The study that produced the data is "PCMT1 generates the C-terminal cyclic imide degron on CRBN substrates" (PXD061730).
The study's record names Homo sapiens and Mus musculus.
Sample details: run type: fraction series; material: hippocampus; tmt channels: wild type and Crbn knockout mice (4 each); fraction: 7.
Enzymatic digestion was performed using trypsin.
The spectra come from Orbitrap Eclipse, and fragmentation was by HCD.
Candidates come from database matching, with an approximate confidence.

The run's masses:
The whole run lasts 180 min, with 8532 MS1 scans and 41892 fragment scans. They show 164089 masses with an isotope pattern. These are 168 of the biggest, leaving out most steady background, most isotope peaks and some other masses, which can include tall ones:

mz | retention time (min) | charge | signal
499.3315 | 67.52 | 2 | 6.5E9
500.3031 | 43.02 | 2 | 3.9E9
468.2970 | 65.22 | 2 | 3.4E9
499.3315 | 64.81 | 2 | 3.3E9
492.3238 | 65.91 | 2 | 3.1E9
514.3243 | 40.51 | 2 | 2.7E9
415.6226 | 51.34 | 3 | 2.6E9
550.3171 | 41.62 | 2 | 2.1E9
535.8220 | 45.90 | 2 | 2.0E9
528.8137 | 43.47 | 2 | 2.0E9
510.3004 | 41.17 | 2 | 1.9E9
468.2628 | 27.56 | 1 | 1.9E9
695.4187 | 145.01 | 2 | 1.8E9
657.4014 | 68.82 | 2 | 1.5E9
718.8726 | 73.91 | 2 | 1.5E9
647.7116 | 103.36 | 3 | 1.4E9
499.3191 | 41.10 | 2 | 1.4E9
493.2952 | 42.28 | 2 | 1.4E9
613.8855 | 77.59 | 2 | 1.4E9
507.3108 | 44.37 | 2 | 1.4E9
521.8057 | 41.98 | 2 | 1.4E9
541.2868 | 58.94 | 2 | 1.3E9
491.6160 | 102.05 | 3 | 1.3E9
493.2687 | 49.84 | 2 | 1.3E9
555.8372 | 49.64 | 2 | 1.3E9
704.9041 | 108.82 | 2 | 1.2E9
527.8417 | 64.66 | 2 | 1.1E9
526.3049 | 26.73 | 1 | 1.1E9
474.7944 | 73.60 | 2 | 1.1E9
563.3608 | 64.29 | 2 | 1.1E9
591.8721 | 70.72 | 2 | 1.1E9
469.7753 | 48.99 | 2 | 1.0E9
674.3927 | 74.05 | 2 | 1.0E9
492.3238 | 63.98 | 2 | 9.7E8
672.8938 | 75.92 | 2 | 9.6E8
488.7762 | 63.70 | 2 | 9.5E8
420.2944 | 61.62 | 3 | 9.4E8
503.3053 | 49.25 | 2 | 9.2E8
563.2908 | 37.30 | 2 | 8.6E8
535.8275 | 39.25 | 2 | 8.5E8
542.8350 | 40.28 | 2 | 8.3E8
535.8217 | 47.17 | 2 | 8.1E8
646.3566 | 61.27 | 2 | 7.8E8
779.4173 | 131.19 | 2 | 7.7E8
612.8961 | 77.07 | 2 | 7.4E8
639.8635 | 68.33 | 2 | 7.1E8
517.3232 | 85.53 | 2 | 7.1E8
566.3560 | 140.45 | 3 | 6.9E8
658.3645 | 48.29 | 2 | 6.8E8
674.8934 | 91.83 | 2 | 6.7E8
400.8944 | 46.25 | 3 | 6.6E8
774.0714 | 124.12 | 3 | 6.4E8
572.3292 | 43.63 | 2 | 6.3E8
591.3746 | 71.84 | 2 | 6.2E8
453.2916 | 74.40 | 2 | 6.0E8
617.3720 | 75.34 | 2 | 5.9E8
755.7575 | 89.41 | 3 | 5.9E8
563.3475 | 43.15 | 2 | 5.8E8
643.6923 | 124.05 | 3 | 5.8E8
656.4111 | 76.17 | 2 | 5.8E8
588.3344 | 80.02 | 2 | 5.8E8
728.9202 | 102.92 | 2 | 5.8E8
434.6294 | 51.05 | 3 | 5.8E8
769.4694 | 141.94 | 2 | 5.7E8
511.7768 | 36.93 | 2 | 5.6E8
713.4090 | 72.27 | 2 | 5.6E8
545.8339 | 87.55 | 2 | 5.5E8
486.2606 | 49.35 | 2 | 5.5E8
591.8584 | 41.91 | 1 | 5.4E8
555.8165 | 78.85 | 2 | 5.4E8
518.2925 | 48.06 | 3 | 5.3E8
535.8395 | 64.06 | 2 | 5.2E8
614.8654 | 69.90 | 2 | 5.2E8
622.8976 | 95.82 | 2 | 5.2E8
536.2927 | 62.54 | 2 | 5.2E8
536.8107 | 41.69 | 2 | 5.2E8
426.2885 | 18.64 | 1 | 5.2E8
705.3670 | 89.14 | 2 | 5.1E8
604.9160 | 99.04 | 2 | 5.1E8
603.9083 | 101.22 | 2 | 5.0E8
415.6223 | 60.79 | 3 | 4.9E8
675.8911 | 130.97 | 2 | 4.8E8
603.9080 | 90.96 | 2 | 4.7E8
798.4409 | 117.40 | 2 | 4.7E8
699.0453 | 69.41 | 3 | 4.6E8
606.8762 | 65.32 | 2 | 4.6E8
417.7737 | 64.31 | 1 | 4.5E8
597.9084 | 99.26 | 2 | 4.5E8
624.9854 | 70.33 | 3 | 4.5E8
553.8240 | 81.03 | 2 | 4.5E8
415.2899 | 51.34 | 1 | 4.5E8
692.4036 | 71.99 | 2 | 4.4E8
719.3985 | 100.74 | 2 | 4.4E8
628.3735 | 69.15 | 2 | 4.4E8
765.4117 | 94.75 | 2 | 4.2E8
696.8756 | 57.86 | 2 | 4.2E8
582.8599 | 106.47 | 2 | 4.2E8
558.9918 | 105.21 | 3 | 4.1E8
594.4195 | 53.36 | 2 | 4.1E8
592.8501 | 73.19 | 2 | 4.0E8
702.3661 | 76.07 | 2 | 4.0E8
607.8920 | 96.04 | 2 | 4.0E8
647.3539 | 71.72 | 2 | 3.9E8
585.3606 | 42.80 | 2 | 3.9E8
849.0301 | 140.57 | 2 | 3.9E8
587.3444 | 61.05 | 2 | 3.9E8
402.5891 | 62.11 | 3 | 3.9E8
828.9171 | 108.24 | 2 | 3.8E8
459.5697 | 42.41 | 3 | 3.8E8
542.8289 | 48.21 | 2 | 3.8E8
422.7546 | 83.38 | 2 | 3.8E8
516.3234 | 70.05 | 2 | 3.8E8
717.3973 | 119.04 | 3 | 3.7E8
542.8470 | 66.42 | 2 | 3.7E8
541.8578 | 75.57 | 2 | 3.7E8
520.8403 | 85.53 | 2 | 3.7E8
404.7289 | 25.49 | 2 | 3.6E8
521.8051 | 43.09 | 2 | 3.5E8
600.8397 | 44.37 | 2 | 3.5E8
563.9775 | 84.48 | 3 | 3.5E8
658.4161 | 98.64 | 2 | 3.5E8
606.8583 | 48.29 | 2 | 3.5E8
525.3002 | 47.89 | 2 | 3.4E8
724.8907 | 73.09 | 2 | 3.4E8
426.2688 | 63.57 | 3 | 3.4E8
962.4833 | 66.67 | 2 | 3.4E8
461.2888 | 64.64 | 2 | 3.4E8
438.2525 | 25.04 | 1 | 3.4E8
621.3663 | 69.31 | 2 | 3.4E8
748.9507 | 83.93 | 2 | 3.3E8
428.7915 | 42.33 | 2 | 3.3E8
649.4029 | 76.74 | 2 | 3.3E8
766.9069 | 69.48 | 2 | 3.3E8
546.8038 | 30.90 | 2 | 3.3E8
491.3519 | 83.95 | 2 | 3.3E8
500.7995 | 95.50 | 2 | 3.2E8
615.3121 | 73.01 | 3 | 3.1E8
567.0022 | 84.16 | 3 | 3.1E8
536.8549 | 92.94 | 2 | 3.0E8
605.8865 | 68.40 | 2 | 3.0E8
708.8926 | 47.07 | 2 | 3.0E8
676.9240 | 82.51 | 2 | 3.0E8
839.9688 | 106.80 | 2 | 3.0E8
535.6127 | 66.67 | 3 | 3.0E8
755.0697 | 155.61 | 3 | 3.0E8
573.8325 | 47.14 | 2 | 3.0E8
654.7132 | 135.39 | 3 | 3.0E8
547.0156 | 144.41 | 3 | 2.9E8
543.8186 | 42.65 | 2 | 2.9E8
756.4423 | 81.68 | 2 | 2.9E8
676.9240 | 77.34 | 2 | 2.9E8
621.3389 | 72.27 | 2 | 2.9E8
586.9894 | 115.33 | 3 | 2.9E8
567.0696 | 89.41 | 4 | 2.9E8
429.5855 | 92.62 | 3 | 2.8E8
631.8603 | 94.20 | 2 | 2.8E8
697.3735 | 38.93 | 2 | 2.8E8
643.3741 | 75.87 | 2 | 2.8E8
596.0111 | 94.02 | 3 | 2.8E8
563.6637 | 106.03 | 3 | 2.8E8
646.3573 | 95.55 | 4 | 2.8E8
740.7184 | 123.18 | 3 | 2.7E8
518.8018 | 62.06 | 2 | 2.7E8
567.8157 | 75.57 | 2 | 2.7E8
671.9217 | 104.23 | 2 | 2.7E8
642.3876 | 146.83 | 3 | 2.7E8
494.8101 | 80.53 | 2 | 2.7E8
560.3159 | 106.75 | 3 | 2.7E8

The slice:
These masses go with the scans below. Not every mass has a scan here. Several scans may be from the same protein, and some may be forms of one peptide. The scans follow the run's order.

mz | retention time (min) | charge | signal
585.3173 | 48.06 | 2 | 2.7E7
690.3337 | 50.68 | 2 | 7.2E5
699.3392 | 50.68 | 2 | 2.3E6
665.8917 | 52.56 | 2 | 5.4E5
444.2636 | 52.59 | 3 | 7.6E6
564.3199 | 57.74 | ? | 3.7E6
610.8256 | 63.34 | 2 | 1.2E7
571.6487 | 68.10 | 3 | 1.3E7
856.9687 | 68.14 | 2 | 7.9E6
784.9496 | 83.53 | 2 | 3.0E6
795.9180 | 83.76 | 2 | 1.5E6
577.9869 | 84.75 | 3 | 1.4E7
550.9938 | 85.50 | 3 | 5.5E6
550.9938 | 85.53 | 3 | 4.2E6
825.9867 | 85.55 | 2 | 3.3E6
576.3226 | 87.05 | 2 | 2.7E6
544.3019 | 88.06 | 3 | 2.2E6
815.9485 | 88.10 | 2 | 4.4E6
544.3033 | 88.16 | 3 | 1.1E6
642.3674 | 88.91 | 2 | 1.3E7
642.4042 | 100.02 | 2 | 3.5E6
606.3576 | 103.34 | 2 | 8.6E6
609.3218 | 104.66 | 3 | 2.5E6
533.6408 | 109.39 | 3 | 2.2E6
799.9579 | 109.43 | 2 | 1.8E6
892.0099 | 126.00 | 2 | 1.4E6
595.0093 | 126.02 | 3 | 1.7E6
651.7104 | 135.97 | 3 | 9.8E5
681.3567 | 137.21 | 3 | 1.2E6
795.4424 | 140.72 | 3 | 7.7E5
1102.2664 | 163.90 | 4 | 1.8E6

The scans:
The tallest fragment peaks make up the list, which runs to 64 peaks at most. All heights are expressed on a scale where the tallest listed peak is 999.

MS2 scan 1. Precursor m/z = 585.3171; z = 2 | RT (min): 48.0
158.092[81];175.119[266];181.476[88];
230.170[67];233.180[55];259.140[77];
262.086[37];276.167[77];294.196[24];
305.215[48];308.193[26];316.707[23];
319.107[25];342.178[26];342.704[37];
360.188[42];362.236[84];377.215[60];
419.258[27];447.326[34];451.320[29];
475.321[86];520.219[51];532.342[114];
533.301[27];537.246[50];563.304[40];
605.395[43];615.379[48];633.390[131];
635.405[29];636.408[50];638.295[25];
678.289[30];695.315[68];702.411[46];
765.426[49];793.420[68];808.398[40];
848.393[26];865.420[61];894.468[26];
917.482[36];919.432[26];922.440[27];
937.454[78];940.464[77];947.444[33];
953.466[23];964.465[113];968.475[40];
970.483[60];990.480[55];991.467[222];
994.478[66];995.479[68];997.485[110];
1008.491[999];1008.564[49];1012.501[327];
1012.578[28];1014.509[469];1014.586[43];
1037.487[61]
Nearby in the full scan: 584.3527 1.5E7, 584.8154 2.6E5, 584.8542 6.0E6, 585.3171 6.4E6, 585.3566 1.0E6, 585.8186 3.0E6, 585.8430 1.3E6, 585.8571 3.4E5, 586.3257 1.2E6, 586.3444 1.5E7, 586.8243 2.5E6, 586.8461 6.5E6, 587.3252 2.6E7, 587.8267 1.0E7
Possible sequences:
1. (+304.21)-GLGTC(+57.02)TTR - 0.99
Protein: NIF3-like protein 1 (Nif3l1, Q9EQ80)
Fragment annotation: y1 = 175.119; y2 = 276.167; y3 = 377.215; y4 = 537.246; y5 = 638.295; y6 = 695.315; y7 = 808.398; b1 = 362.236; b2 = 475.321; b3 = 532.342; b4 = 633.390; b5 = 793.420; b6 = 894.468; y1-NH3 = 158.092; y2-NH3 = 259.140; y3-NH3 = 360.188; y4-NH3 = 520.219; y6-NH3 = 678.289; b4-H2O = 615.379; a2 = 447.326; a4 = 605.395; a5 = 765.426; GTC(+57.02) internal = 319.107; cleaved tag = 305.215

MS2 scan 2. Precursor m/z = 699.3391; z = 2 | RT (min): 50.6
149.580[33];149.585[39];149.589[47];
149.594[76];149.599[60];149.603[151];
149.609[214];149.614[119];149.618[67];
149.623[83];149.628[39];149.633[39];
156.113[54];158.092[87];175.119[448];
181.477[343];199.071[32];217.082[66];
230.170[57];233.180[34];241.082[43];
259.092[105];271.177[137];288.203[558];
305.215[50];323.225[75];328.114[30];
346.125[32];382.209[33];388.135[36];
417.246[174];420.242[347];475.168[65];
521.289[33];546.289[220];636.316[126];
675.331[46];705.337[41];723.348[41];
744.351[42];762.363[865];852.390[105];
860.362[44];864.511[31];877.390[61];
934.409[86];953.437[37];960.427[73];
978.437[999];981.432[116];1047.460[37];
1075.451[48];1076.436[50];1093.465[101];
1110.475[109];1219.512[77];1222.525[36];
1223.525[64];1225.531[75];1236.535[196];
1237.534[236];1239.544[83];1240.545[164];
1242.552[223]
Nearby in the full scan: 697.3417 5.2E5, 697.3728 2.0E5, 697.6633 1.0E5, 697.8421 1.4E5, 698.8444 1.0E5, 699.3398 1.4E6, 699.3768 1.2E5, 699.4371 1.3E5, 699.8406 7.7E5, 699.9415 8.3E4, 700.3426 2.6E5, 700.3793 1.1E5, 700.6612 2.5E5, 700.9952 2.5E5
Possible sequences:
1. (+304.21)-DTDSEEEIR - 0.99
Protein: Calmodulin-1 (Calm1, P0DP26) (or a close relative)
Fragment annotation: y1 = 175.119; y2 = 288.203; y3 = 417.246; y4 = 546.289; y5 = 675.331; y6 = 762.363; y7 = 877.390; y8 = 978.437; b1 = 420.242; b2 = 521.289; b3 = 636.316; b4 = 723.348; b5 = 852.390; b6 = 981.432; b7 = 1110.475; y1-NH3 = 158.092; y2-NH3 = 271.177; y6-H2O = 744.351; y7-NH3 = 860.362; y8-H2O = 960.427; b4-H2O = 705.337; a6 = 953.437; TD-H2O internal = 199.071; TD internal = 217.082; EE-H2O internal = 241.082; EE internal = 259.092; SEE-H2O internal = 328.114; SEE internal = 346.125; EEE internal = 388.135; SEEE internal = 475.168; cleaved tag = 305.215

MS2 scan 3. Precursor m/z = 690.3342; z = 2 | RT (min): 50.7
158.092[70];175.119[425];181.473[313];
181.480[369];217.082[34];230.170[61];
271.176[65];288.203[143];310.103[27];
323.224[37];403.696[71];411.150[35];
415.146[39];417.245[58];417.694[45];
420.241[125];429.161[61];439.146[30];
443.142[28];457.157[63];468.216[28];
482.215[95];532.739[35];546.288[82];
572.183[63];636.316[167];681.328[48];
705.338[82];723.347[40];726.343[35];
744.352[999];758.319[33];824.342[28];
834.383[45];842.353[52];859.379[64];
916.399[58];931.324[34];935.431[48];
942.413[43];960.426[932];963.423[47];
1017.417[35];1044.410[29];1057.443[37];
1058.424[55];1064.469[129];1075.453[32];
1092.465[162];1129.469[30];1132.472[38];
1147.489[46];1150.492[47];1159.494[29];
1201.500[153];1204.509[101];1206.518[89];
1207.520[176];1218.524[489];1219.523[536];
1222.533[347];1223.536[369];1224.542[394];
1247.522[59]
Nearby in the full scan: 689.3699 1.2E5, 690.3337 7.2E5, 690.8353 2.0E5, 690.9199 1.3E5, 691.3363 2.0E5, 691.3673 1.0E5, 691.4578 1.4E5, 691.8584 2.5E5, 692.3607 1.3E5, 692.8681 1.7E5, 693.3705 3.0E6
Compared with scan 2, this peptide measures about 18.01 Da lighter. Recurring here: that scan's b1, b3, b4, y1, y2, y3 and y4. Shifted by that mass: scan 2's b5 to 834.383, b6 to 963.423, b7 to 1092.465, y6 to 744.352, y7 to 859.379.
Possible sequences:
1. (+304.21)-DTDSE(-18.01)EEIR - 0.70
2. (+304.21)-DTDS(-18.01)EEEIR - 0.20
Positional isomers that this scan does not fully resolve.
Protein: Calmodulin-1 (Calm1, P0DP26) (or a close relative)
Fragment annotation, taking the likeliest candidate: y1 = 175.119; y2 = 288.203; y3 = 417.245; y4 = 546.288; y6 = 744.352; y7 = 859.379; y8 = 960.426; b1 = 420.241; b3 = 636.316; b4 = 723.347; b5 = 834.383; b6 = 963.423; b7 = 1092.465; y1-NH3 = 158.092; y2-NH3 = 271.176; y6-H2O = 726.343; y7-NH3 = 842.353; y8-H2O = 942.413; b4-H2O = 705.338; a6 = 935.431; a7 = 1064.469; precursor-H2O++ = 681.328; TD internal = 217.082; TDSE(-18.01) internal = 415.146; DSE(-18.01)E internal = 443.142; SE(-18.01)EE internal = 457.157

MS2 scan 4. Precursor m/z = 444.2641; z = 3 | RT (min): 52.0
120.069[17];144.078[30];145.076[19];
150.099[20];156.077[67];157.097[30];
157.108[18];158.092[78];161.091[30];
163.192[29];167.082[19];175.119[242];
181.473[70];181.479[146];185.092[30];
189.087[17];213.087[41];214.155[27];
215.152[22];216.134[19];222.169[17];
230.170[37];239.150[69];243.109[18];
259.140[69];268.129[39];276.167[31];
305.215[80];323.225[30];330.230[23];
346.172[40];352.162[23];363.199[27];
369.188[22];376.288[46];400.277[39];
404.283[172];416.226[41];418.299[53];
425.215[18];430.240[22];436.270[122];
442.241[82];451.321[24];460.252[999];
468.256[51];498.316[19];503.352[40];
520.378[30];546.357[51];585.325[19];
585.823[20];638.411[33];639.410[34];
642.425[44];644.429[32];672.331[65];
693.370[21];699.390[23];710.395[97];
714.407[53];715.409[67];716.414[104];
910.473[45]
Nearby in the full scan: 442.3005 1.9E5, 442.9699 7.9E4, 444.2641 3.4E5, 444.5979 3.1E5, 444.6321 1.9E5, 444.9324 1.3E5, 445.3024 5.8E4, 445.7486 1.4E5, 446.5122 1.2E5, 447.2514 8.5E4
Possible sequences:
1. (+304.21)-VVRPDPSTR - 0.99
Protein: Rho GTPase-activating protein 23 (Arhgap23, Q69ZH9)
Fragment annotation: y1 = 175.119; y2 = 276.167; y3 = 363.199; y4 = 460.252; y6 = 672.331; b1 = 404.283; b2 = 503.352; b3++ = 330.230; b5++ = 436.270; y1-H2O = 157.108; y1-NH3 = 158.092; y2-NH3 = 259.140; y3-NH3 = 346.172; y4-H2O = 442.241; y8-NH3 = 910.473; b3-NH3 = 642.425; a1 = 376.288; PS-CO internal = 157.097; ST-CO internal = 161.091; PS-H2O internal = 167.082; PS internal = 185.092; ST internal = 189.087; PD internal = 213.087; RPD internal = 369.188; VRPD internal = 468.256; cleaved tag = 305.215

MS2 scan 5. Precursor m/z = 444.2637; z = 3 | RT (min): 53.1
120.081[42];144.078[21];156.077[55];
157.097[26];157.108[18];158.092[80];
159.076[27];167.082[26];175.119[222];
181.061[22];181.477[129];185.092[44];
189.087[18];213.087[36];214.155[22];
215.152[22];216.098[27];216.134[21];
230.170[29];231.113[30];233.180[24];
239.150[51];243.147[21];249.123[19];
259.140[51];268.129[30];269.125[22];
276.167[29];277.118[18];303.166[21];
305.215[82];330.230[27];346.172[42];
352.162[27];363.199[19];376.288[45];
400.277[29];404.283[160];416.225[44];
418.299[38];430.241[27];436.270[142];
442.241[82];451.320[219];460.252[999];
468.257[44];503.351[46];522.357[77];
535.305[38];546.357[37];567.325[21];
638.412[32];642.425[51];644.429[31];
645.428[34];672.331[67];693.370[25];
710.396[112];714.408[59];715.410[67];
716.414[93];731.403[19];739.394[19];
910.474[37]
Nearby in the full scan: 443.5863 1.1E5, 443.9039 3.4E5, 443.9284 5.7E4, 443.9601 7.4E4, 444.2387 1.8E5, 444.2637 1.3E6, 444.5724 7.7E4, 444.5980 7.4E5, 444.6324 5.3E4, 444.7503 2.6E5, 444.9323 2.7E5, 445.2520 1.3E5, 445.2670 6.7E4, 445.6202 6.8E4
Same precursor as scan 4. The peaks in common include that scan's b2, b3++, b5++, y1, y2, y3, y4 and y6.
Possible sequences:
1. (+304.21)-VVRPDPSTR - 0.99
Protein: Rho GTPase-activating protein 23 (Arhgap23, Q69ZH9)
Fragment annotation: y1 = 175.119; y2 = 276.167; y3 = 363.199; y4 = 460.252; y6 = 672.331; b1 = 404.283; b2 = 503.351; b3++ = 330.230; b5++ = 436.270; y1-H2O = 157.108; y1-NH3 = 158.092; y2-NH3 = 259.140; y3-NH3 = 346.172; y4-H2O = 442.241; y8-NH3 = 910.474; b3-NH3 = 642.425; a1 = 376.288; PS-CO internal = 157.097; PS-H2O internal = 167.082; PS internal = 185.092; ST internal = 189.087; PD internal = 213.087; VRPD internal = 468.257; cleaved tag = 305.215

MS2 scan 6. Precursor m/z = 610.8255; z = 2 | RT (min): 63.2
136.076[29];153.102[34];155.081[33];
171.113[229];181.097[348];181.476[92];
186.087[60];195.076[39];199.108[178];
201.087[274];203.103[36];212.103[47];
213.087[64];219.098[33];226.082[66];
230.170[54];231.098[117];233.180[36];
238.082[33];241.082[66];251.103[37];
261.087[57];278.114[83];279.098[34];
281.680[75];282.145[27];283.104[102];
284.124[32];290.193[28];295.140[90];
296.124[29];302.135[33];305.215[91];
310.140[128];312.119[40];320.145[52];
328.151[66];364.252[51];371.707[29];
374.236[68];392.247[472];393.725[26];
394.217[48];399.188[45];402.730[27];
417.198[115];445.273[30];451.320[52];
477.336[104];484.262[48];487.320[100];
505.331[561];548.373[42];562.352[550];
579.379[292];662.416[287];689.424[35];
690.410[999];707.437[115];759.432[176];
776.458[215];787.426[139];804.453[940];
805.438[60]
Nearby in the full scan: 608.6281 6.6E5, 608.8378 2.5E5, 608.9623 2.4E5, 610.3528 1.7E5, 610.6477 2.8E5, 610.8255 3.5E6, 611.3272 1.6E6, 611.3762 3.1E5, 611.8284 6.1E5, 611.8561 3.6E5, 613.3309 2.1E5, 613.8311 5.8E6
Possible sequences:
1. (+304.21)-SLGQNPTEA - 0.99
Protein: Calmodulin-1 (Calm1, P0DP26) (or a close relative)
Fragment annotation: y2 = 219.098; y3 = 320.145; y4 = 417.198; b1 = 392.247; b2 = 505.331; b3 = 562.352; b4 = 690.410; b5 = 804.453; y2-H2O = 201.087; y3-H2O = 302.135; y4-H2O = 399.188; b2-H2O = 487.320; b5-NH3 = 787.426; a1 = 364.252; a2 = 477.336; a4 = 662.416; a5 = 776.458; LG internal = 171.113; PT-H2O internal = 181.097; GQ internal = 186.087; PT internal = 199.108; TE-CO internal = 203.103; NP internal = 212.103; TE-H2O internal = 213.087; TE internal = 231.098; PTE-H2O internal = 310.140; PTE internal = 328.151; cleaved tag = 305.215

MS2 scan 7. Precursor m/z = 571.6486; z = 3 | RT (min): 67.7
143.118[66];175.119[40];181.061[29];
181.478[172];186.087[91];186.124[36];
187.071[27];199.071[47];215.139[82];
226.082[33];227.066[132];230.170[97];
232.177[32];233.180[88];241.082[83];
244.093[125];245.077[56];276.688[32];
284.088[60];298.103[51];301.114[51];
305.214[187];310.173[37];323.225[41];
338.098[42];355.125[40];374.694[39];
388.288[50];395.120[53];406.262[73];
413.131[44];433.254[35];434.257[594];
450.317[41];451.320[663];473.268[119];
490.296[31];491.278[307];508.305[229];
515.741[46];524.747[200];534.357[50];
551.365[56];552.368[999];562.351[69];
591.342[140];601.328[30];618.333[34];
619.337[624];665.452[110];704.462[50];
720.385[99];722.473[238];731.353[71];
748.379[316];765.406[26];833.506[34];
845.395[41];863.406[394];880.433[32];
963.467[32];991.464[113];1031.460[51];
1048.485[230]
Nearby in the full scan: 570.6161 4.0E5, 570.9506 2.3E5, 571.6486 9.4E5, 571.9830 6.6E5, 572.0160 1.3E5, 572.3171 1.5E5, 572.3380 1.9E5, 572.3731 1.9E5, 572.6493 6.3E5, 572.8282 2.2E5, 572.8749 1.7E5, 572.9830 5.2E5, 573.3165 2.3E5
Possible sequences:
1. (+304.21)-EGQEDQGLTK(+304.21) - 0.99
Protein: Polypyrimidine tract-binding protein 3 (Ptbp3, Q8BHD7) (or a close relative)
Fragment annotation: y1 = 451.320; y2 = 552.368; y2++ = 276.688; y3 = 665.452; y4 = 722.473; b1 = 434.257; b2 = 491.278; b3 = 619.337; b4 = 748.379; b5 = 863.406; b6 = 991.464; b7 = 1048.485; y2-H2O = 534.357; y4-H2O = 704.462; y5-NH3 = 833.506; b2-H2O = 473.268; b3-H2O = 601.328; b4-NH3 = 731.353; b5-H2O = 845.395; b7-NH3 = 1031.460; a1 = 406.262; a3 = 591.342; a4 = 720.385; a6 = 963.467; GQ internal = 186.087; LT internal = 215.139; ED-H2O internal = 227.066; DQ internal = 244.093; ED internal = 245.077; DQG internal = 301.114; cleaved tag = 305.214

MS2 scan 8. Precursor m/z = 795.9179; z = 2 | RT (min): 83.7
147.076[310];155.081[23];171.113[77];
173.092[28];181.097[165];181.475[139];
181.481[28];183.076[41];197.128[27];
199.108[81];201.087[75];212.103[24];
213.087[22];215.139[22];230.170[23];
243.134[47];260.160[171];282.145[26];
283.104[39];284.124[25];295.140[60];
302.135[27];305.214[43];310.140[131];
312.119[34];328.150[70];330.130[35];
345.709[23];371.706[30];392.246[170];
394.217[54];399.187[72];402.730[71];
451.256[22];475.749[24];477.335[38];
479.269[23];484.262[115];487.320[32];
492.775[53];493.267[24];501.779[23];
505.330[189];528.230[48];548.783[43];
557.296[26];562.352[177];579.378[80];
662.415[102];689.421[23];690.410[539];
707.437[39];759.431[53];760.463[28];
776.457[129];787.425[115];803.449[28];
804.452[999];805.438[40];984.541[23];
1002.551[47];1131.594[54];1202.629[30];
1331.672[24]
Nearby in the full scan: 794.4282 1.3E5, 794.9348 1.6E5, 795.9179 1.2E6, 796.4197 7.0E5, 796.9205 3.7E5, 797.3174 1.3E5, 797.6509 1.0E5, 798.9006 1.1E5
Compared with scan 6, the neutral mass is about 370.18 Da heavier. The peaks in common include that scan's b1, b2, b3, b4 and b5.
Possible sequences:
1. (+304.21)-SLGQNPTEAELQ - 0.99
Protein: Calmodulin-1 (Calm1, P0DP26) (or a close relative)
Fragment annotation: y1 = 147.076; y2 = 260.160; b1 = 392.246; b2 = 505.330; b3 = 562.352; b4 = 690.410; b5 = 804.452; b7 = 1002.551; b8 = 1131.594; b9 = 1202.629; b10 = 1331.672; y2-NH3 = 243.134; b2-H2O = 487.320; b5-NH3 = 787.425; b7-H2O = 984.541; a2 = 477.335; a4 = 662.415; a5 = 776.457; LG internal = 171.113; EA-CO internal = 173.092; PT-H2O internal = 181.097; EA-H2O internal = 183.076; PT internal = 199.108; EA internal = 201.087; NP internal = 212.103; TEA-H2O internal = 284.124; TEA internal = 302.135; PTE-H2O internal = 310.140; EAE-H2O internal = 312.119; PTE internal = 328.150; EAE internal = 330.130; PTEA internal = 399.187; PTEAE internal = 528.230; cleaved tag = 305.214

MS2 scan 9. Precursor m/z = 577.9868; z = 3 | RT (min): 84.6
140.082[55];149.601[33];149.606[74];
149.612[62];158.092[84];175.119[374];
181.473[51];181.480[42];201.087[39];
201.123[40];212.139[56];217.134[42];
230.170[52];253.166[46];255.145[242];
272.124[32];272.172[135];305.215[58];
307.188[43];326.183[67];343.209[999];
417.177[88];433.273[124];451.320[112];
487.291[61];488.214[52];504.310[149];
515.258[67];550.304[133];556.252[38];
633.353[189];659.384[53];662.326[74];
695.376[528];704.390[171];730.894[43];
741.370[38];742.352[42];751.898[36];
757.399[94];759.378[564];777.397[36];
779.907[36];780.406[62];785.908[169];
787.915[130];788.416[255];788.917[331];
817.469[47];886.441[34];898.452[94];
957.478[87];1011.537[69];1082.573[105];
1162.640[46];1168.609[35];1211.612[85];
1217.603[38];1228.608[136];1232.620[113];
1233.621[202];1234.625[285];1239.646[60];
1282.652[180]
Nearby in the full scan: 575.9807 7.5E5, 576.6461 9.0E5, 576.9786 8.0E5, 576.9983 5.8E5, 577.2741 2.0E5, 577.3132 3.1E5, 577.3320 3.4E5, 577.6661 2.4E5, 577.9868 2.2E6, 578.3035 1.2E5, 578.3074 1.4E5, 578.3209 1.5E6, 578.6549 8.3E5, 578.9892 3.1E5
Possible sequences:
1. (+304.21)-QAEALRPFGDAPR - 0.99
Protein: Glypican-1 (Gpc1, Q9QZF2)
Fragment annotation: y1 = 175.119; y2 = 272.172; y3 = 343.209; y5 = 515.258; y6 = 662.326; y7 = 759.378; y10++ = 550.304; b1 = 433.273; b2 = 504.310; b3 = 633.353; b4 = 704.390; b5 = 817.469; b6++ = 487.291; b10++ = 695.376; b11++ = 730.894; y1-NH3 = 158.092; y2-NH3 = 255.145; y3-NH3 = 326.183; y7-H2O = 741.370; y7-NH3 = 742.352; y8-NH3 = 898.452; y9-NH3 = 1011.537; y10-NH3 = 1082.573; y11-NH3 = 1211.612; y12-NH3 = 1282.652; AE internal = 201.087; AEA internal = 272.124; PFGD internal = 417.177; PFGDA internal = 488.214; cleaved tag = 305.215

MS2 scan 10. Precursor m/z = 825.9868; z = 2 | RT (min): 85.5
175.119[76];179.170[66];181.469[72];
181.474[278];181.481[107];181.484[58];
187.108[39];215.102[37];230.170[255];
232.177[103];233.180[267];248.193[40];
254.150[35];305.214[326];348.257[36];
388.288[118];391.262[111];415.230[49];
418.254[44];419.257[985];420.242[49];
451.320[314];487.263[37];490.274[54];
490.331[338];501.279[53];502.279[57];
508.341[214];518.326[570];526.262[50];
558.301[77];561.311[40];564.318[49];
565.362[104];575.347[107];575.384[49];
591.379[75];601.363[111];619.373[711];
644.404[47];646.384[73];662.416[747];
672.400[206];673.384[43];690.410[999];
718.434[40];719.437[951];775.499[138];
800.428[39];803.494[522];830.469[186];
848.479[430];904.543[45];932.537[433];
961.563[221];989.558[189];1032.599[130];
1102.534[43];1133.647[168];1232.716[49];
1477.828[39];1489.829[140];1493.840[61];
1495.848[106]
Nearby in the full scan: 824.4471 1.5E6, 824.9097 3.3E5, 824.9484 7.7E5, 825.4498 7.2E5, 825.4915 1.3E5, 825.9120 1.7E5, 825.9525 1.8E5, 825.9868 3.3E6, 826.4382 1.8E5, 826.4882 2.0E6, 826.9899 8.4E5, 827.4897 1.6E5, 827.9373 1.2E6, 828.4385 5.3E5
Possible sequences:
1. (+304.21)-NVTAIQ(+0.98)GPGGK(+304.21) - 0.99
Protein: Isocitrate dehydrogenase [NAD] subunit alpha, mitochondrial (Idh3a, Q9D6R2)
Fragment annotation: y1 = 451.320; y2 = 508.341; y3 = 565.362; y4 = 662.416; y5 = 719.437; y6 = 848.479; y7 = 961.563; y8 = 1032.599; y9 = 1133.647; y10 = 1232.716; b1 = 419.257; b2 = 518.326; b3 = 619.373; b4 = 690.410; b5 = 803.494; b6 = 932.537; b7 = 989.558; y4-H2O = 644.404; b3-H2O = 601.363; b4-H2O = 672.400; b4-NH3 = 673.384; a1 = 391.262; a2 = 490.331; a3 = 591.379; a5 = 775.499; a6 = 904.543; cleaved tag = 305.214

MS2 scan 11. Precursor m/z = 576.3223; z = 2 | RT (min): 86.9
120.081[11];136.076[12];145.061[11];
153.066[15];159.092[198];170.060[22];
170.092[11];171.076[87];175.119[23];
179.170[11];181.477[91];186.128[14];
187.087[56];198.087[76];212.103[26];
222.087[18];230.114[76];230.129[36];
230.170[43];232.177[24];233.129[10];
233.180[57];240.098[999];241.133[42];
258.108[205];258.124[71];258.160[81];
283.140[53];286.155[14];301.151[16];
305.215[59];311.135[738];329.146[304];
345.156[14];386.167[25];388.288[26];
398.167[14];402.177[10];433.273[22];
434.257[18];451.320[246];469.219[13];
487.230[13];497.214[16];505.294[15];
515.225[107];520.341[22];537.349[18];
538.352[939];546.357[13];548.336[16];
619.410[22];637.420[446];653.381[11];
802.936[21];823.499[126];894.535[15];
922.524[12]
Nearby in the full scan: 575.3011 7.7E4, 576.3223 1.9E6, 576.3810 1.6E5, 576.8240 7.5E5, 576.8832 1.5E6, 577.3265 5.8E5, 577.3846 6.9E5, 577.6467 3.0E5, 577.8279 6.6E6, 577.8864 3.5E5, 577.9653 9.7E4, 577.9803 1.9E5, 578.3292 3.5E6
Possible sequences:
1. (+42.01)-AGSAWVSK(+304.21) - 0.99
Protein: Isocitrate dehydrogenase [NAD] subunit alpha, mitochondrial (Idh3a, Q9D6R2)
Fragment annotation: y1 = 451.320; y2 = 538.352; y3 = 637.420; y4 = 823.499; y5 = 894.535; b2 = 171.076; b3 = 258.108; b4 = 329.146; b5 = 515.225; y2-H2O = 520.341; y3-H2O = 619.410; b2-H2O = 153.066; b3-H2O = 240.098; b4-H2O = 311.135; b5-H2O = 497.214; a3 = 230.114; a4 = 301.151; a5 = 487.230; GS internal = 145.061; AW-CO internal = 230.129; AW internal = 258.124; WV-CO internal = 258.160; WV internal = 286.155; SAW internal = 345.156; GSAW internal = 402.177; immonium W = 159.092; cleaved tag = 305.215

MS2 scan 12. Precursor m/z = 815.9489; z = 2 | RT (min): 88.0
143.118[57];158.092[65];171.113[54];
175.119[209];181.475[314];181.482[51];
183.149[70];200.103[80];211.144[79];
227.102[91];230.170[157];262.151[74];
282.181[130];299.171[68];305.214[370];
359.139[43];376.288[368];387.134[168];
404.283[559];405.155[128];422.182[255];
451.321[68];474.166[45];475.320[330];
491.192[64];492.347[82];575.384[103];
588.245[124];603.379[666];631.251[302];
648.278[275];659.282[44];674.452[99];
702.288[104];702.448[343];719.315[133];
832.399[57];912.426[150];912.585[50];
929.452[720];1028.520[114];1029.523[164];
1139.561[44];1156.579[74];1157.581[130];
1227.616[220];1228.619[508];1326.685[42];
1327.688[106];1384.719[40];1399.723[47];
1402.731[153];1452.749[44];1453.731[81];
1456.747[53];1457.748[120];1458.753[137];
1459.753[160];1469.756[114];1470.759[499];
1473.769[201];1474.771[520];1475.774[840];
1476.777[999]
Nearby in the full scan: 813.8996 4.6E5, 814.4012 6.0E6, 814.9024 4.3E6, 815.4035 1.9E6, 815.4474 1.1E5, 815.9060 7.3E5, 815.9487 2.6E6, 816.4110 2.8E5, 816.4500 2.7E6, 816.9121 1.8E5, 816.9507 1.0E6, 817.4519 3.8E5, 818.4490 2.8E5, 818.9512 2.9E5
Possible sequences:
1. (+304.21)-VAQVPLAPEC(+57.02)SR - 0.99
Protein: Glypican-1 (Gpc1, Q9QZF2)
Fragment annotation: y1 = 175.119; y2 = 262.151; y3 = 422.182; y5 = 648.278; y6 = 719.315; y7 = 832.399; y8 = 929.452; y9 = 1028.520; y10 = 1156.579; y11 = 1227.616; b1 = 404.283; b2 = 475.320; b3 = 603.379; b4 = 702.448; b6 = 912.585; y1-NH3 = 158.092; y3-NH3 = 405.155; y5-NH3 = 631.251; y6-NH3 = 702.288; y8-NH3 = 912.426; y10-NH3 = 1139.561; a1 = 376.288; a3 = 575.384; a4 = 674.452; PL-CO internal = 183.149; AQ internal = 200.103; PL internal = 211.144; PE internal = 227.102; PLA internal = 282.181; AQV internal = 299.171; PEC(+57.02) internal = 387.134; PEC(+57.02)S internal = 474.166; cleaved tag = 305.214

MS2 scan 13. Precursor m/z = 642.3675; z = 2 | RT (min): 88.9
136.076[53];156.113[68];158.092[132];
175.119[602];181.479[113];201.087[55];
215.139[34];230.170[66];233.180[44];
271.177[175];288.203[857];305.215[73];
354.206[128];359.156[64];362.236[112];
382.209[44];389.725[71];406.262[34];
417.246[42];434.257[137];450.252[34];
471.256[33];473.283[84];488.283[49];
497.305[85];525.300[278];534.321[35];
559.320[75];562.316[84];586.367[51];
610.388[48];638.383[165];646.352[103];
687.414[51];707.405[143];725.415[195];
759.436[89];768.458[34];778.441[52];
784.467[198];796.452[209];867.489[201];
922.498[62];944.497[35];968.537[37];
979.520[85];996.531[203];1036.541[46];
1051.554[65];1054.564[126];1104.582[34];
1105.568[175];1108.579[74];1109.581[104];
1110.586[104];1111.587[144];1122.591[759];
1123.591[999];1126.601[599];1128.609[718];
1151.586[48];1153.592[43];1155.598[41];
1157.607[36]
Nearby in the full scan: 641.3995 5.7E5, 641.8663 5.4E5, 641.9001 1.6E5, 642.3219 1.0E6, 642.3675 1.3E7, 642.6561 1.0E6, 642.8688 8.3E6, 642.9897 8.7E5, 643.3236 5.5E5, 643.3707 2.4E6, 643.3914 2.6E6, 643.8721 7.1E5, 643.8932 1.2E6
Possible sequences:
1. (+304.21)-GYISAAELR - 0.99
Protein: Calmodulin-1 (Calm1, P0DP26)
Fragment annotation: y1 = 175.119; y2 = 288.203; y3 = 417.246; y4 = 488.283; y5 = 559.320; y6 = 646.352; y7 = 759.436; y8 = 922.498; b1 = 362.236; b2 = 525.300; b3 = 638.383; b4 = 725.415; b5 = 796.452; b6 = 867.489; b7 = 996.531; y1-NH3 = 158.092; y2-NH3 = 271.177; y4-NH3 = 471.256; b4-H2O = 707.405; b5-H2O = 778.441; a2 = 497.305; a3 = 610.388; a5 = 768.458; a7 = 968.537; AE internal = 201.087; SAAE internal = 359.156; immonium Y = 136.076; cleaved tag = 305.215

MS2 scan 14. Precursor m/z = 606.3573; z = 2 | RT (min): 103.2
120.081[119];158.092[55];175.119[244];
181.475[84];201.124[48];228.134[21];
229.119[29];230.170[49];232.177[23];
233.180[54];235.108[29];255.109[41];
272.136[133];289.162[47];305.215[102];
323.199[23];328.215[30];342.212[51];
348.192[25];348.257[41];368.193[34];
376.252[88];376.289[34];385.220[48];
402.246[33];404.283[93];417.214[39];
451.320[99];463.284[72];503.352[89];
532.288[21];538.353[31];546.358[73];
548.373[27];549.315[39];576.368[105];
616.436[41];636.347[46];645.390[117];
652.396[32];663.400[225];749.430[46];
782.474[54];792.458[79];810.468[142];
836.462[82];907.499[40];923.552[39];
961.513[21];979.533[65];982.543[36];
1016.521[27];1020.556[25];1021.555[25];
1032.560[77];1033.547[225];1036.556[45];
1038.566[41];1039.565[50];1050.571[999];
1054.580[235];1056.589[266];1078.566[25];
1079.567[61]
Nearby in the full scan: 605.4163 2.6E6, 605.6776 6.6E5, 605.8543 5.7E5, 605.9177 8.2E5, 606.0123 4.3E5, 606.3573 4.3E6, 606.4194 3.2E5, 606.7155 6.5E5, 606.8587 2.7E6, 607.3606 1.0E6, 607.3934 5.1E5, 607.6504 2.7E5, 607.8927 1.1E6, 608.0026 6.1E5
Possible sequences:
1. (+304.21)-ASLSFLNR - 0.99
Protein: Palmitoyl-protein thioesterase ABHD10, mitochondrial (Abhd10, Q6PE15)
Fragment annotation: y1 = 175.119; y2 = 289.162; y3 = 402.246; y4 = 549.315; y5 = 636.347; y6 = 749.430; y7 = 836.462; b1 = 376.252; b2 = 463.284; b3 = 576.368; b4 = 663.400; b5 = 810.468; b6 = 923.552; y1-NH3 = 158.092; y2-NH3 = 272.136; y3-NH3 = 385.220; y4-NH3 = 532.288; b4-H2O = 645.390; b5-H2O = 792.458; a1 = 348.257; a3 = 548.373; a5 = 782.474; LSF internal = 348.192; immonium F = 120.081; cleaved tag = 305.215

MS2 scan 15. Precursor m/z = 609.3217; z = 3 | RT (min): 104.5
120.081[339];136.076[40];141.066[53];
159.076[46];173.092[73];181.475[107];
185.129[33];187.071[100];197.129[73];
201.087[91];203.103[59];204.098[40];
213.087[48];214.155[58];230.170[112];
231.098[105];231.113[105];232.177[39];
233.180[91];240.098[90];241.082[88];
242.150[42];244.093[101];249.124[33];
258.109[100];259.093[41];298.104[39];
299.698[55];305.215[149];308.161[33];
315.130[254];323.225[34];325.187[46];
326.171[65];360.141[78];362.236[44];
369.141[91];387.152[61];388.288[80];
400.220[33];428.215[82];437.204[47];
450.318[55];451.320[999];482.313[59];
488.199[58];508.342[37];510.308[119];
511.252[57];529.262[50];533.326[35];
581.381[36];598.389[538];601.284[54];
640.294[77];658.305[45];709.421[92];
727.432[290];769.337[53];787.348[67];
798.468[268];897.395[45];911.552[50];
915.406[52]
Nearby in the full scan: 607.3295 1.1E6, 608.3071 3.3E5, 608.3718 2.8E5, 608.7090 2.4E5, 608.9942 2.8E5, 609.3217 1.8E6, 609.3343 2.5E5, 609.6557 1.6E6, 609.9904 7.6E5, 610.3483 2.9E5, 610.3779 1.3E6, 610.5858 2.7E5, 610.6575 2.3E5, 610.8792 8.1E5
Possible sequences:
1. ADQLTEEQIAEFK(+304.21) - 0.99
Protein: Calmodulin-1 (Calm1, P0DP26) (or a close relative)
Fragment annotation: y1 = 451.320; y2 = 598.389; y2++ = 299.698; y3 = 727.432; y4 = 798.468; y5 = 911.552; b2 = 187.071; b3 = 315.130; b4 = 428.215; b5 = 529.262; b6 = 658.305; b7 = 787.348; b8 = 915.406; y3-H2O = 709.421; b3-NH3 = 298.104; b5-H2O = 511.252; b6-H2O = 640.294; b7-H2O = 769.337; b8-H2O = 897.395; a2 = 159.076; a4 = 400.220; AE-CO internal = 173.092; IA internal = 185.129; AE internal = 201.087; TE-CO internal = 203.103; TE-H2O internal = 213.087; QL-CO internal = 214.155; TE internal = 231.098; EQ-H2O internal = 240.098; EE-H2O internal = 241.082; QL internal = 242.150; DQ internal = 244.093; EQ internal = 258.109; EE internal = 259.093; TEE internal = 360.141; EEQ-H2O internal = 369.141; EEQ internal = 387.152; TEEQ internal = 488.199; immonium F = 120.081; cleaved tag = 305.215

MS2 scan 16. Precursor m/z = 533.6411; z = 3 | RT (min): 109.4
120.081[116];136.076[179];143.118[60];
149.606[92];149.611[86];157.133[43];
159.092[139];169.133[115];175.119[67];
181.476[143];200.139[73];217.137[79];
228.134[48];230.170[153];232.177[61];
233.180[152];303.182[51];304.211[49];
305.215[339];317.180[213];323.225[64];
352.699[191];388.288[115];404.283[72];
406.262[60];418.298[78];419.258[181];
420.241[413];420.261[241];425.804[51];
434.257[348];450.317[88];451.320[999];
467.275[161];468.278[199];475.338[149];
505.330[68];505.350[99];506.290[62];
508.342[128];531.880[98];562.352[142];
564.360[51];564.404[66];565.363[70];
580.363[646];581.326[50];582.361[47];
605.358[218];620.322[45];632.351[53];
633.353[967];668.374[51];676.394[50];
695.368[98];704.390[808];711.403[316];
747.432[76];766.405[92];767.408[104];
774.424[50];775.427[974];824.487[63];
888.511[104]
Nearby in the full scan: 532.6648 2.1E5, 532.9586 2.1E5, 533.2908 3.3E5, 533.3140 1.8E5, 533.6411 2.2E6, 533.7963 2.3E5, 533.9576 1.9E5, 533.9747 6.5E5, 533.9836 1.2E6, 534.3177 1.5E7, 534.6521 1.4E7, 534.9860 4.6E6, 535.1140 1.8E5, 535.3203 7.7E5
Possible sequences:
1. (+304.21)-DNVAALMEK(+304.21) - 0.99
Protein: Serine/threonine-protein kinase VRK1 (Vrk1, Q80X41)
Fragment annotation: y1 = 451.320; y2 = 580.363; y3 = 711.403; y4 = 824.487; b1 = 420.241; b3 = 633.353; b4 = 704.390; b5 = 775.427; b6 = 888.511; y2-H2O = 562.352; a2 = 506.290; a3 = 605.358; a4 = 676.394; a5 = 747.432; cleaved tag = 305.215

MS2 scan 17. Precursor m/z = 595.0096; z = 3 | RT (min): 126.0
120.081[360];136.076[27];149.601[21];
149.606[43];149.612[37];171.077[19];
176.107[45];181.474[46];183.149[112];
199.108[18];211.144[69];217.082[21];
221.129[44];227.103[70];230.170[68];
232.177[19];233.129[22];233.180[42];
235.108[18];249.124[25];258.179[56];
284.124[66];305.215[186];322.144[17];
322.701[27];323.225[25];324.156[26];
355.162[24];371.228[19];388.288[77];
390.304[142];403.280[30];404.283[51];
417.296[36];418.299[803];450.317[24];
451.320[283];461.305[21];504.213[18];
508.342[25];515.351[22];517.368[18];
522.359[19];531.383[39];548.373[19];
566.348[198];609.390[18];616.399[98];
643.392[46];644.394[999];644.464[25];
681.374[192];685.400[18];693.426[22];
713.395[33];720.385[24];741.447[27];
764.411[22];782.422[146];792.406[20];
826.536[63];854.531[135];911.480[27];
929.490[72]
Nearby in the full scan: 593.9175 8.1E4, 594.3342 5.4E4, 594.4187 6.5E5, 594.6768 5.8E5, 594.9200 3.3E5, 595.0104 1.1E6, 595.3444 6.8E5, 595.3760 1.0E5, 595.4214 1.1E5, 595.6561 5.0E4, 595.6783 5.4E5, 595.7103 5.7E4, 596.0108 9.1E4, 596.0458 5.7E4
Possible sequences:
1. (+304.21)-LPEPLFTDDK(+304.21) - 0.99
Protein: Rho GTPase-activating protein 23 (Arhgap23, Q69ZH9)
Fragment annotation: y1 = 451.320; y2 = 566.348; y3 = 681.374; y4 = 782.422; y5 = 929.490; b1 = 418.299; b2 = 515.351; b3 = 644.394; b4 = 741.447; b5 = 854.531; y4-H2O = 764.411; y5-H2O = 911.480; a1 = 390.304; a3 = 616.399; a5 = 826.536; PL-CO internal = 183.149; PE-CO internal = 199.108; PL internal = 211.144; TD internal = 217.082; FT-CO internal = 221.129; PE internal = 227.103; FT internal = 249.124; PEP internal = 324.156; immonium F = 120.081; cleaved tag = 305.215

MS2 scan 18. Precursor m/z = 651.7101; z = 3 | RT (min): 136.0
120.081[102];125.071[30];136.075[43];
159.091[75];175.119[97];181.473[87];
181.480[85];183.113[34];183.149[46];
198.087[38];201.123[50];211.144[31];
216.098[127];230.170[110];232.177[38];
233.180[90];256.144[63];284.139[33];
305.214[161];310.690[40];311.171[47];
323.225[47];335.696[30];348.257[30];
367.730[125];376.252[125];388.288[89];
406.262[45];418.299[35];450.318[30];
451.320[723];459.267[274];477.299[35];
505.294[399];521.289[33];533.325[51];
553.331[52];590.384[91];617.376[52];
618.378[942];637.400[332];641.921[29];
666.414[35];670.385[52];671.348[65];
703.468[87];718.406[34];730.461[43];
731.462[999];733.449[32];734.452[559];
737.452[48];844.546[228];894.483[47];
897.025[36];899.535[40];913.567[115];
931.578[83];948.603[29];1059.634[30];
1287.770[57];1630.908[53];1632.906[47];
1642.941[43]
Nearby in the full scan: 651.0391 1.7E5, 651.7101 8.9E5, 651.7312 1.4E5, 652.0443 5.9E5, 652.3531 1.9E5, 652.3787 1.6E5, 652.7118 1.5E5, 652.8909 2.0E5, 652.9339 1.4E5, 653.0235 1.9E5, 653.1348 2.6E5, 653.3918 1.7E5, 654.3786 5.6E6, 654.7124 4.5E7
Possible sequences:
1. (+304.21)-AELLLSQC(+57.02)PWK(+304.21) - 0.99
Protein: Pre-mRNA-processing factor 40 homolog B (Prpf40b, Q80W14)
Fragment annotation: y1 = 451.320; y2 = 637.400; y3 = 734.452; y3++ = 367.730; y4 = 894.483; b1 = 376.252; b2 = 505.294; b3 = 618.378; b4 = 731.462; b5 = 844.546; b6 = 931.578; b7 = 1059.634; y2-NH3++ = 310.690; b6-H2O = 913.567; a1 = 348.257; a2 = 477.299; a3 = 590.384; a4 = 703.468; LS-H2O internal = 183.113; SQ-H2O internal = 198.087; LS internal = 201.123; SQ internal = 216.098; PW-CO internal = 256.144; PW internal = 284.139; immonium W = 159.091; cleaved tag = 305.214

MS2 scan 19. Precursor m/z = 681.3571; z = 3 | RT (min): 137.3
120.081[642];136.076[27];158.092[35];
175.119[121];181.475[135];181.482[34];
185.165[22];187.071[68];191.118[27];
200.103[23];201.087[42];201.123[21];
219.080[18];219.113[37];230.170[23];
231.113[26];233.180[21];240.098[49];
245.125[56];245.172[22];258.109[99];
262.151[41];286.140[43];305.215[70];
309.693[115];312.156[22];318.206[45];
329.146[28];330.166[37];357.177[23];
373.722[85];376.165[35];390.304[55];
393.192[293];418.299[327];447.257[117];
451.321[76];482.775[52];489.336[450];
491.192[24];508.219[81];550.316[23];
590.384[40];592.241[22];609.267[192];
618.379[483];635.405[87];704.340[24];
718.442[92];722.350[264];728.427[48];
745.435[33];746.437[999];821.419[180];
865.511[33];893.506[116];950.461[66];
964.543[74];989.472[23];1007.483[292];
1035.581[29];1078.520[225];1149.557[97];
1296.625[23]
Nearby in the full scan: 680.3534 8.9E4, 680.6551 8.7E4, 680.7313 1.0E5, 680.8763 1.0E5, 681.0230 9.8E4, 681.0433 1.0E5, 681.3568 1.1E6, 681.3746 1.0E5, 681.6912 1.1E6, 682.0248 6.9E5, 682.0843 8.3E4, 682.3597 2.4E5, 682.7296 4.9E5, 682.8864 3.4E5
Possible sequences:
1. (+304.21)-LAEQFAAGEVLTDMSR - 0.99
Protein: Serine/threonine-protein kinase VRK1 (Vrk1, Q80X41)
Fragment annotation: y1 = 175.119; y2 = 262.151; y3 = 393.192; y4 = 508.219; y5 = 609.267; y6 = 722.350; y7 = 821.419; y8 = 950.461; y9 = 1007.483; y10 = 1078.520; y11 = 1149.557; y12 = 1296.625; b1 = 418.299; b2 = 489.336; b3 = 618.379; b4 = 746.437; b5 = 893.506; b6 = 964.543; b7 = 1035.581; y1-NH3 = 158.092; y2-NH3 = 245.125; y3-NH3 = 376.165; y4-NH3 = 491.192; y5-NH3 = 592.241; y6-H2O = 704.340; y9-H2O = 989.472; b4-H2O = 728.427; a1 = 390.304; a3 = 590.384; a4 = 718.442; a5 = 865.511; GE internal = 187.071; FA-CO internal = 191.118; AAG internal = 200.103; AE internal = 201.087; MS internal = 219.080; FA internal = 219.113; EQ-H2O internal = 240.098; EQ internal = 258.109; GEV internal = 286.140; LTD-H2O internal = 312.156; AEQ internal = 329.146; LTD internal = 330.166; AGEV internal = 357.177; immonium F = 120.081; cleaved tag = 305.215

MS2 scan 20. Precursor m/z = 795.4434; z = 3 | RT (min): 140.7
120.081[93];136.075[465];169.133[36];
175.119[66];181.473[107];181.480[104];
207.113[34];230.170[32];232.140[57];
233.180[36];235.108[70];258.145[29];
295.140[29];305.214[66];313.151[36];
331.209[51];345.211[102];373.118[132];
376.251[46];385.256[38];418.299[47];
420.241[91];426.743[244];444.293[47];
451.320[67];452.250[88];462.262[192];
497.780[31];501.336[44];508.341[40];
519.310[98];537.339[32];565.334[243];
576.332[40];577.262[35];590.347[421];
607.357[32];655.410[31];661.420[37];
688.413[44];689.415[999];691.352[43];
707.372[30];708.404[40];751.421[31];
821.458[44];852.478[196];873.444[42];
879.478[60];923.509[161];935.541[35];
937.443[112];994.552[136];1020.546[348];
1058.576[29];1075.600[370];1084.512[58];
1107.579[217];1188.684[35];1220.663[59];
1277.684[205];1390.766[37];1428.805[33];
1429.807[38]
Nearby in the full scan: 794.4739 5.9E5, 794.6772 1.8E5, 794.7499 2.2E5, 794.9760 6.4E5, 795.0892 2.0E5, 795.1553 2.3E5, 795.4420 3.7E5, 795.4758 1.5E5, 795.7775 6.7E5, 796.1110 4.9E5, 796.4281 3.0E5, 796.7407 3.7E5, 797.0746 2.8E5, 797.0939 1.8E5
Possible sequences:
1. (+304.21)-DVAVYAALGLSPSQTYIVGR - 0.99
Protein: Membrane-associated phosphatidylinositol transfer protein 1 (Pitpnm1, O35954)
Fragment annotation: y1 = 175.119; y2 = 232.140; y3 = 331.209; y4 = 444.293; y5 = 607.357; y6 = 708.404; y9 = 1020.546; y10 = 1107.579; y11 = 1220.663; y12 = 1277.684; y13 = 1390.766; b1 = 420.241; b2 = 519.310; b3 = 590.347; b4 = 689.415; b5 = 852.478; b6 = 923.509; b7 = 994.552; a4 = 661.420; YA-CO internal = 207.113; YA internal = 235.108; GLS internal = 258.145; PSQ-H2O internal = 295.140; PSQ internal = 313.151; PSQTY internal = 577.262; immonium Y = 136.075; cleaved tag = 305.214

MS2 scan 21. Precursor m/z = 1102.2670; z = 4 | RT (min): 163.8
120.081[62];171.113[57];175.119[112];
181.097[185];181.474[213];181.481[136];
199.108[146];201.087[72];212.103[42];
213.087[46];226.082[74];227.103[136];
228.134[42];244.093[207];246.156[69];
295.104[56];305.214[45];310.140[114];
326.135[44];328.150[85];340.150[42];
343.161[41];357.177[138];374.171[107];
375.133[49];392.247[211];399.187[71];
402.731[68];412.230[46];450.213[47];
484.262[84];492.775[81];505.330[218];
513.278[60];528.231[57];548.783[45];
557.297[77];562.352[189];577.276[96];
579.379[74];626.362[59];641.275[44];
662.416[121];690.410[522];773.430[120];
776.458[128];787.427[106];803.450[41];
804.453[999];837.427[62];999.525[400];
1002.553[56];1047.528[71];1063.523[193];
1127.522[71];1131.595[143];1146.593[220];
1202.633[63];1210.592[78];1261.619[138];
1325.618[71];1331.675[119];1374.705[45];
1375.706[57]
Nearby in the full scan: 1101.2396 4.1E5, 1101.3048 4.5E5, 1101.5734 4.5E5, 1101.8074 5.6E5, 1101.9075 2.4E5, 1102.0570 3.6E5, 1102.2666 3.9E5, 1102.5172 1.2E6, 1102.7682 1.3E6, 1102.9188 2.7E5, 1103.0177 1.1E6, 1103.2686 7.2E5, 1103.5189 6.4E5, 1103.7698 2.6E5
Compared with scan 8, this peptide measures about 2815.22 Da heavier. The peaks in common include scan 8's b2, b3, b4, b5, b7, b8, b9 and b10.
Possible sequences:
1. (+304.21)-SLGQNPTEAELQDMINEVDADGNGTIDFPEFLTM(+15.99)M(+15.99)AR - 0.90
Protein: Calmodulin-1 (Calm1, P0DP26)
Fragment annotation: y1 = 175.119; y2 = 246.156; y5 = 641.275; y9 = 1127.522; b1 = 392.247; b2 = 505.330; b3 = 562.352; b4 = 690.410; b5 = 804.453; b7 = 1002.553; b8 = 1131.595; b9 = 1202.633; b10 = 1331.675; y5-CH4SO = 577.276; y7-CH4SO = 837.427; y9-CH4SO = 1063.523; y10-CH4SO = 1210.592; y11-CH4SO = 1325.618; b5-NH3 = 787.427; a4 = 662.416; a5 = 776.458; ADG internal = 244.093; PTE-H2O internal = 310.140; PTE internal = 328.150; NEV internal = 343.161; LQD internal = 357.177; FPE internal = 374.171; QDM internal = 375.133; PTEA internal = 399.187; PTEAE internal = 528.231; immonium F = 120.081; cleaved tag = 305.214

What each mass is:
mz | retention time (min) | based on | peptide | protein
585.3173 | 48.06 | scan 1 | (+304.21)-GLGTC(+57.02)TTR | Nif3l1
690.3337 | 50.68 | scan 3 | (+304.21)-DTDSE(-18.01)EEIR (site uncertain) | Calm1 (or a close relative)
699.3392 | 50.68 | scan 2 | (+304.21)-DTDSEEEIR | Calm1 (or a close relative)
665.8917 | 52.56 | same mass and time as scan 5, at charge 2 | (+304.21)-VVRPDPSTR | Arhgap23
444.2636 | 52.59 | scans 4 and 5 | (+304.21)-VVRPDPSTR | Arhgap23
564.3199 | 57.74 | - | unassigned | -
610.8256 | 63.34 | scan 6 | (+304.21)-SLGQNPTEA | Calm1 (or a close relative)
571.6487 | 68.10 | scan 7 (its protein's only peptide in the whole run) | (+304.21)-EGQEDQGLTK(+304.21) | Ptbp3 (or a close relative) (rests on one peptide)
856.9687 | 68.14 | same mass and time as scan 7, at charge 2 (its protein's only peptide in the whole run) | (+304.21)-EGQEDQGLTK(+304.21) | Ptbp3 (or a close relative) (rests on one peptide)
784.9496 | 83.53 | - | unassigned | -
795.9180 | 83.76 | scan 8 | (+304.21)-SLGQNPTEAELQ | Calm1 (or a close relative)
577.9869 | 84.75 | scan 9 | (+304.21)-QAEALRPFGDAPR | Gpc1
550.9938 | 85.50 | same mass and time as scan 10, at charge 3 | (+304.21)-NVTAIQ(+0.98)GPGGK(+304.21) | Idh3a
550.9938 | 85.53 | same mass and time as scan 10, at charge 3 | (+304.21)-NVTAIQ(+0.98)GPGGK(+304.21) | Idh3a
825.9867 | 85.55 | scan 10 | (+304.21)-NVTAIQ(+0.98)GPGGK(+304.21) | Idh3a
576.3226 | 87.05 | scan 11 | (+42.01)-AGSAWVSK(+304.21) | Idh3a
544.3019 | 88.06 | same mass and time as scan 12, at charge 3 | (+304.21)-VAQVPLAPEC(+57.02)SR | Gpc1
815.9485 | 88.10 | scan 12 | (+304.21)-VAQVPLAPEC(+57.02)SR | Gpc1
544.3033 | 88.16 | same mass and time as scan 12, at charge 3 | (+304.21)-VAQVPLAPEC(+57.02)SR | Gpc1
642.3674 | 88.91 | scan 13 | (+304.21)-GYISAAELR | Calm1
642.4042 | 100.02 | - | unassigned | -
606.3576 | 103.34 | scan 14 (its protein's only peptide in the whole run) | (+304.21)-ASLSFLNR | Abhd10 (rests on one peptide)
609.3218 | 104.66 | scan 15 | ADQLTEEQIAEFK(+304.21) | Calm1 (or a close relative)
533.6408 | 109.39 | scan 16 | (+304.21)-DNVAALMEK(+304.21) | Vrk1
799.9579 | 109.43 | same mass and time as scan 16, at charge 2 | (+304.21)-DNVAALMEK(+304.21) | Vrk1
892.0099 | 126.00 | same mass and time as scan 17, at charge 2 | (+304.21)-LPEPLFTDDK(+304.21) | Arhgap23
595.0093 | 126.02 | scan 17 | (+304.21)-LPEPLFTDDK(+304.21) | Arhgap23
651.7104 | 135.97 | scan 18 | (+304.21)-AELLLSQC(+57.02)PWK(+304.21) | Prpf40b
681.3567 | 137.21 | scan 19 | (+304.21)-LAEQFAAGEVLTDMSR | Vrk1
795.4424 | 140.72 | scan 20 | (+304.21)-DVAVYAALGLSPSQTYIVGR | Pitpnm1
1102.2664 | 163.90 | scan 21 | (+304.21)-SLGQNPTEAELQDMINEVDADGNGTIDFPEFLTM(+15.99)M(+15.99)AR | Calm1

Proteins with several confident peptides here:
- Scans 2, 3, 6, 8, 13, 15 and 21: 6 peptides of Calmodulin-1 (Calm1, P0DP26). These scans cover residues 2-14, 39-75, 79-87 and 99-107 of its 149 residues. 4 of the peptides could also come from a close relative.
- Scans 4, 5 and 17: 2 peptides of Rho GTPase-activating protein 23 (Arhgap23, Q69ZH9). These scans cover residues 466-474 and 984-993 of its 1483 residues.
- Scans 9 and 12: 2 peptides of Glypican-1 (Gpc1, Q9QZF2). These scans cover residues 194-206 and 236-247 of its 557 residues.
- Scans 10 and 11: 2 peptides of Isocitrate dehydrogenase [NAD] subunit alpha, mitochondrial (Idh3a, Q9D6R2). These scans cover residues 2-9 and 67-77 of its 366 residues.
- Scans 16 and 19: 2 peptides of Serine/threonine-protein kinase VRK1 (Vrk1, Q80X41). These scans cover residues 19-34 and 280-288 of its 440 residues.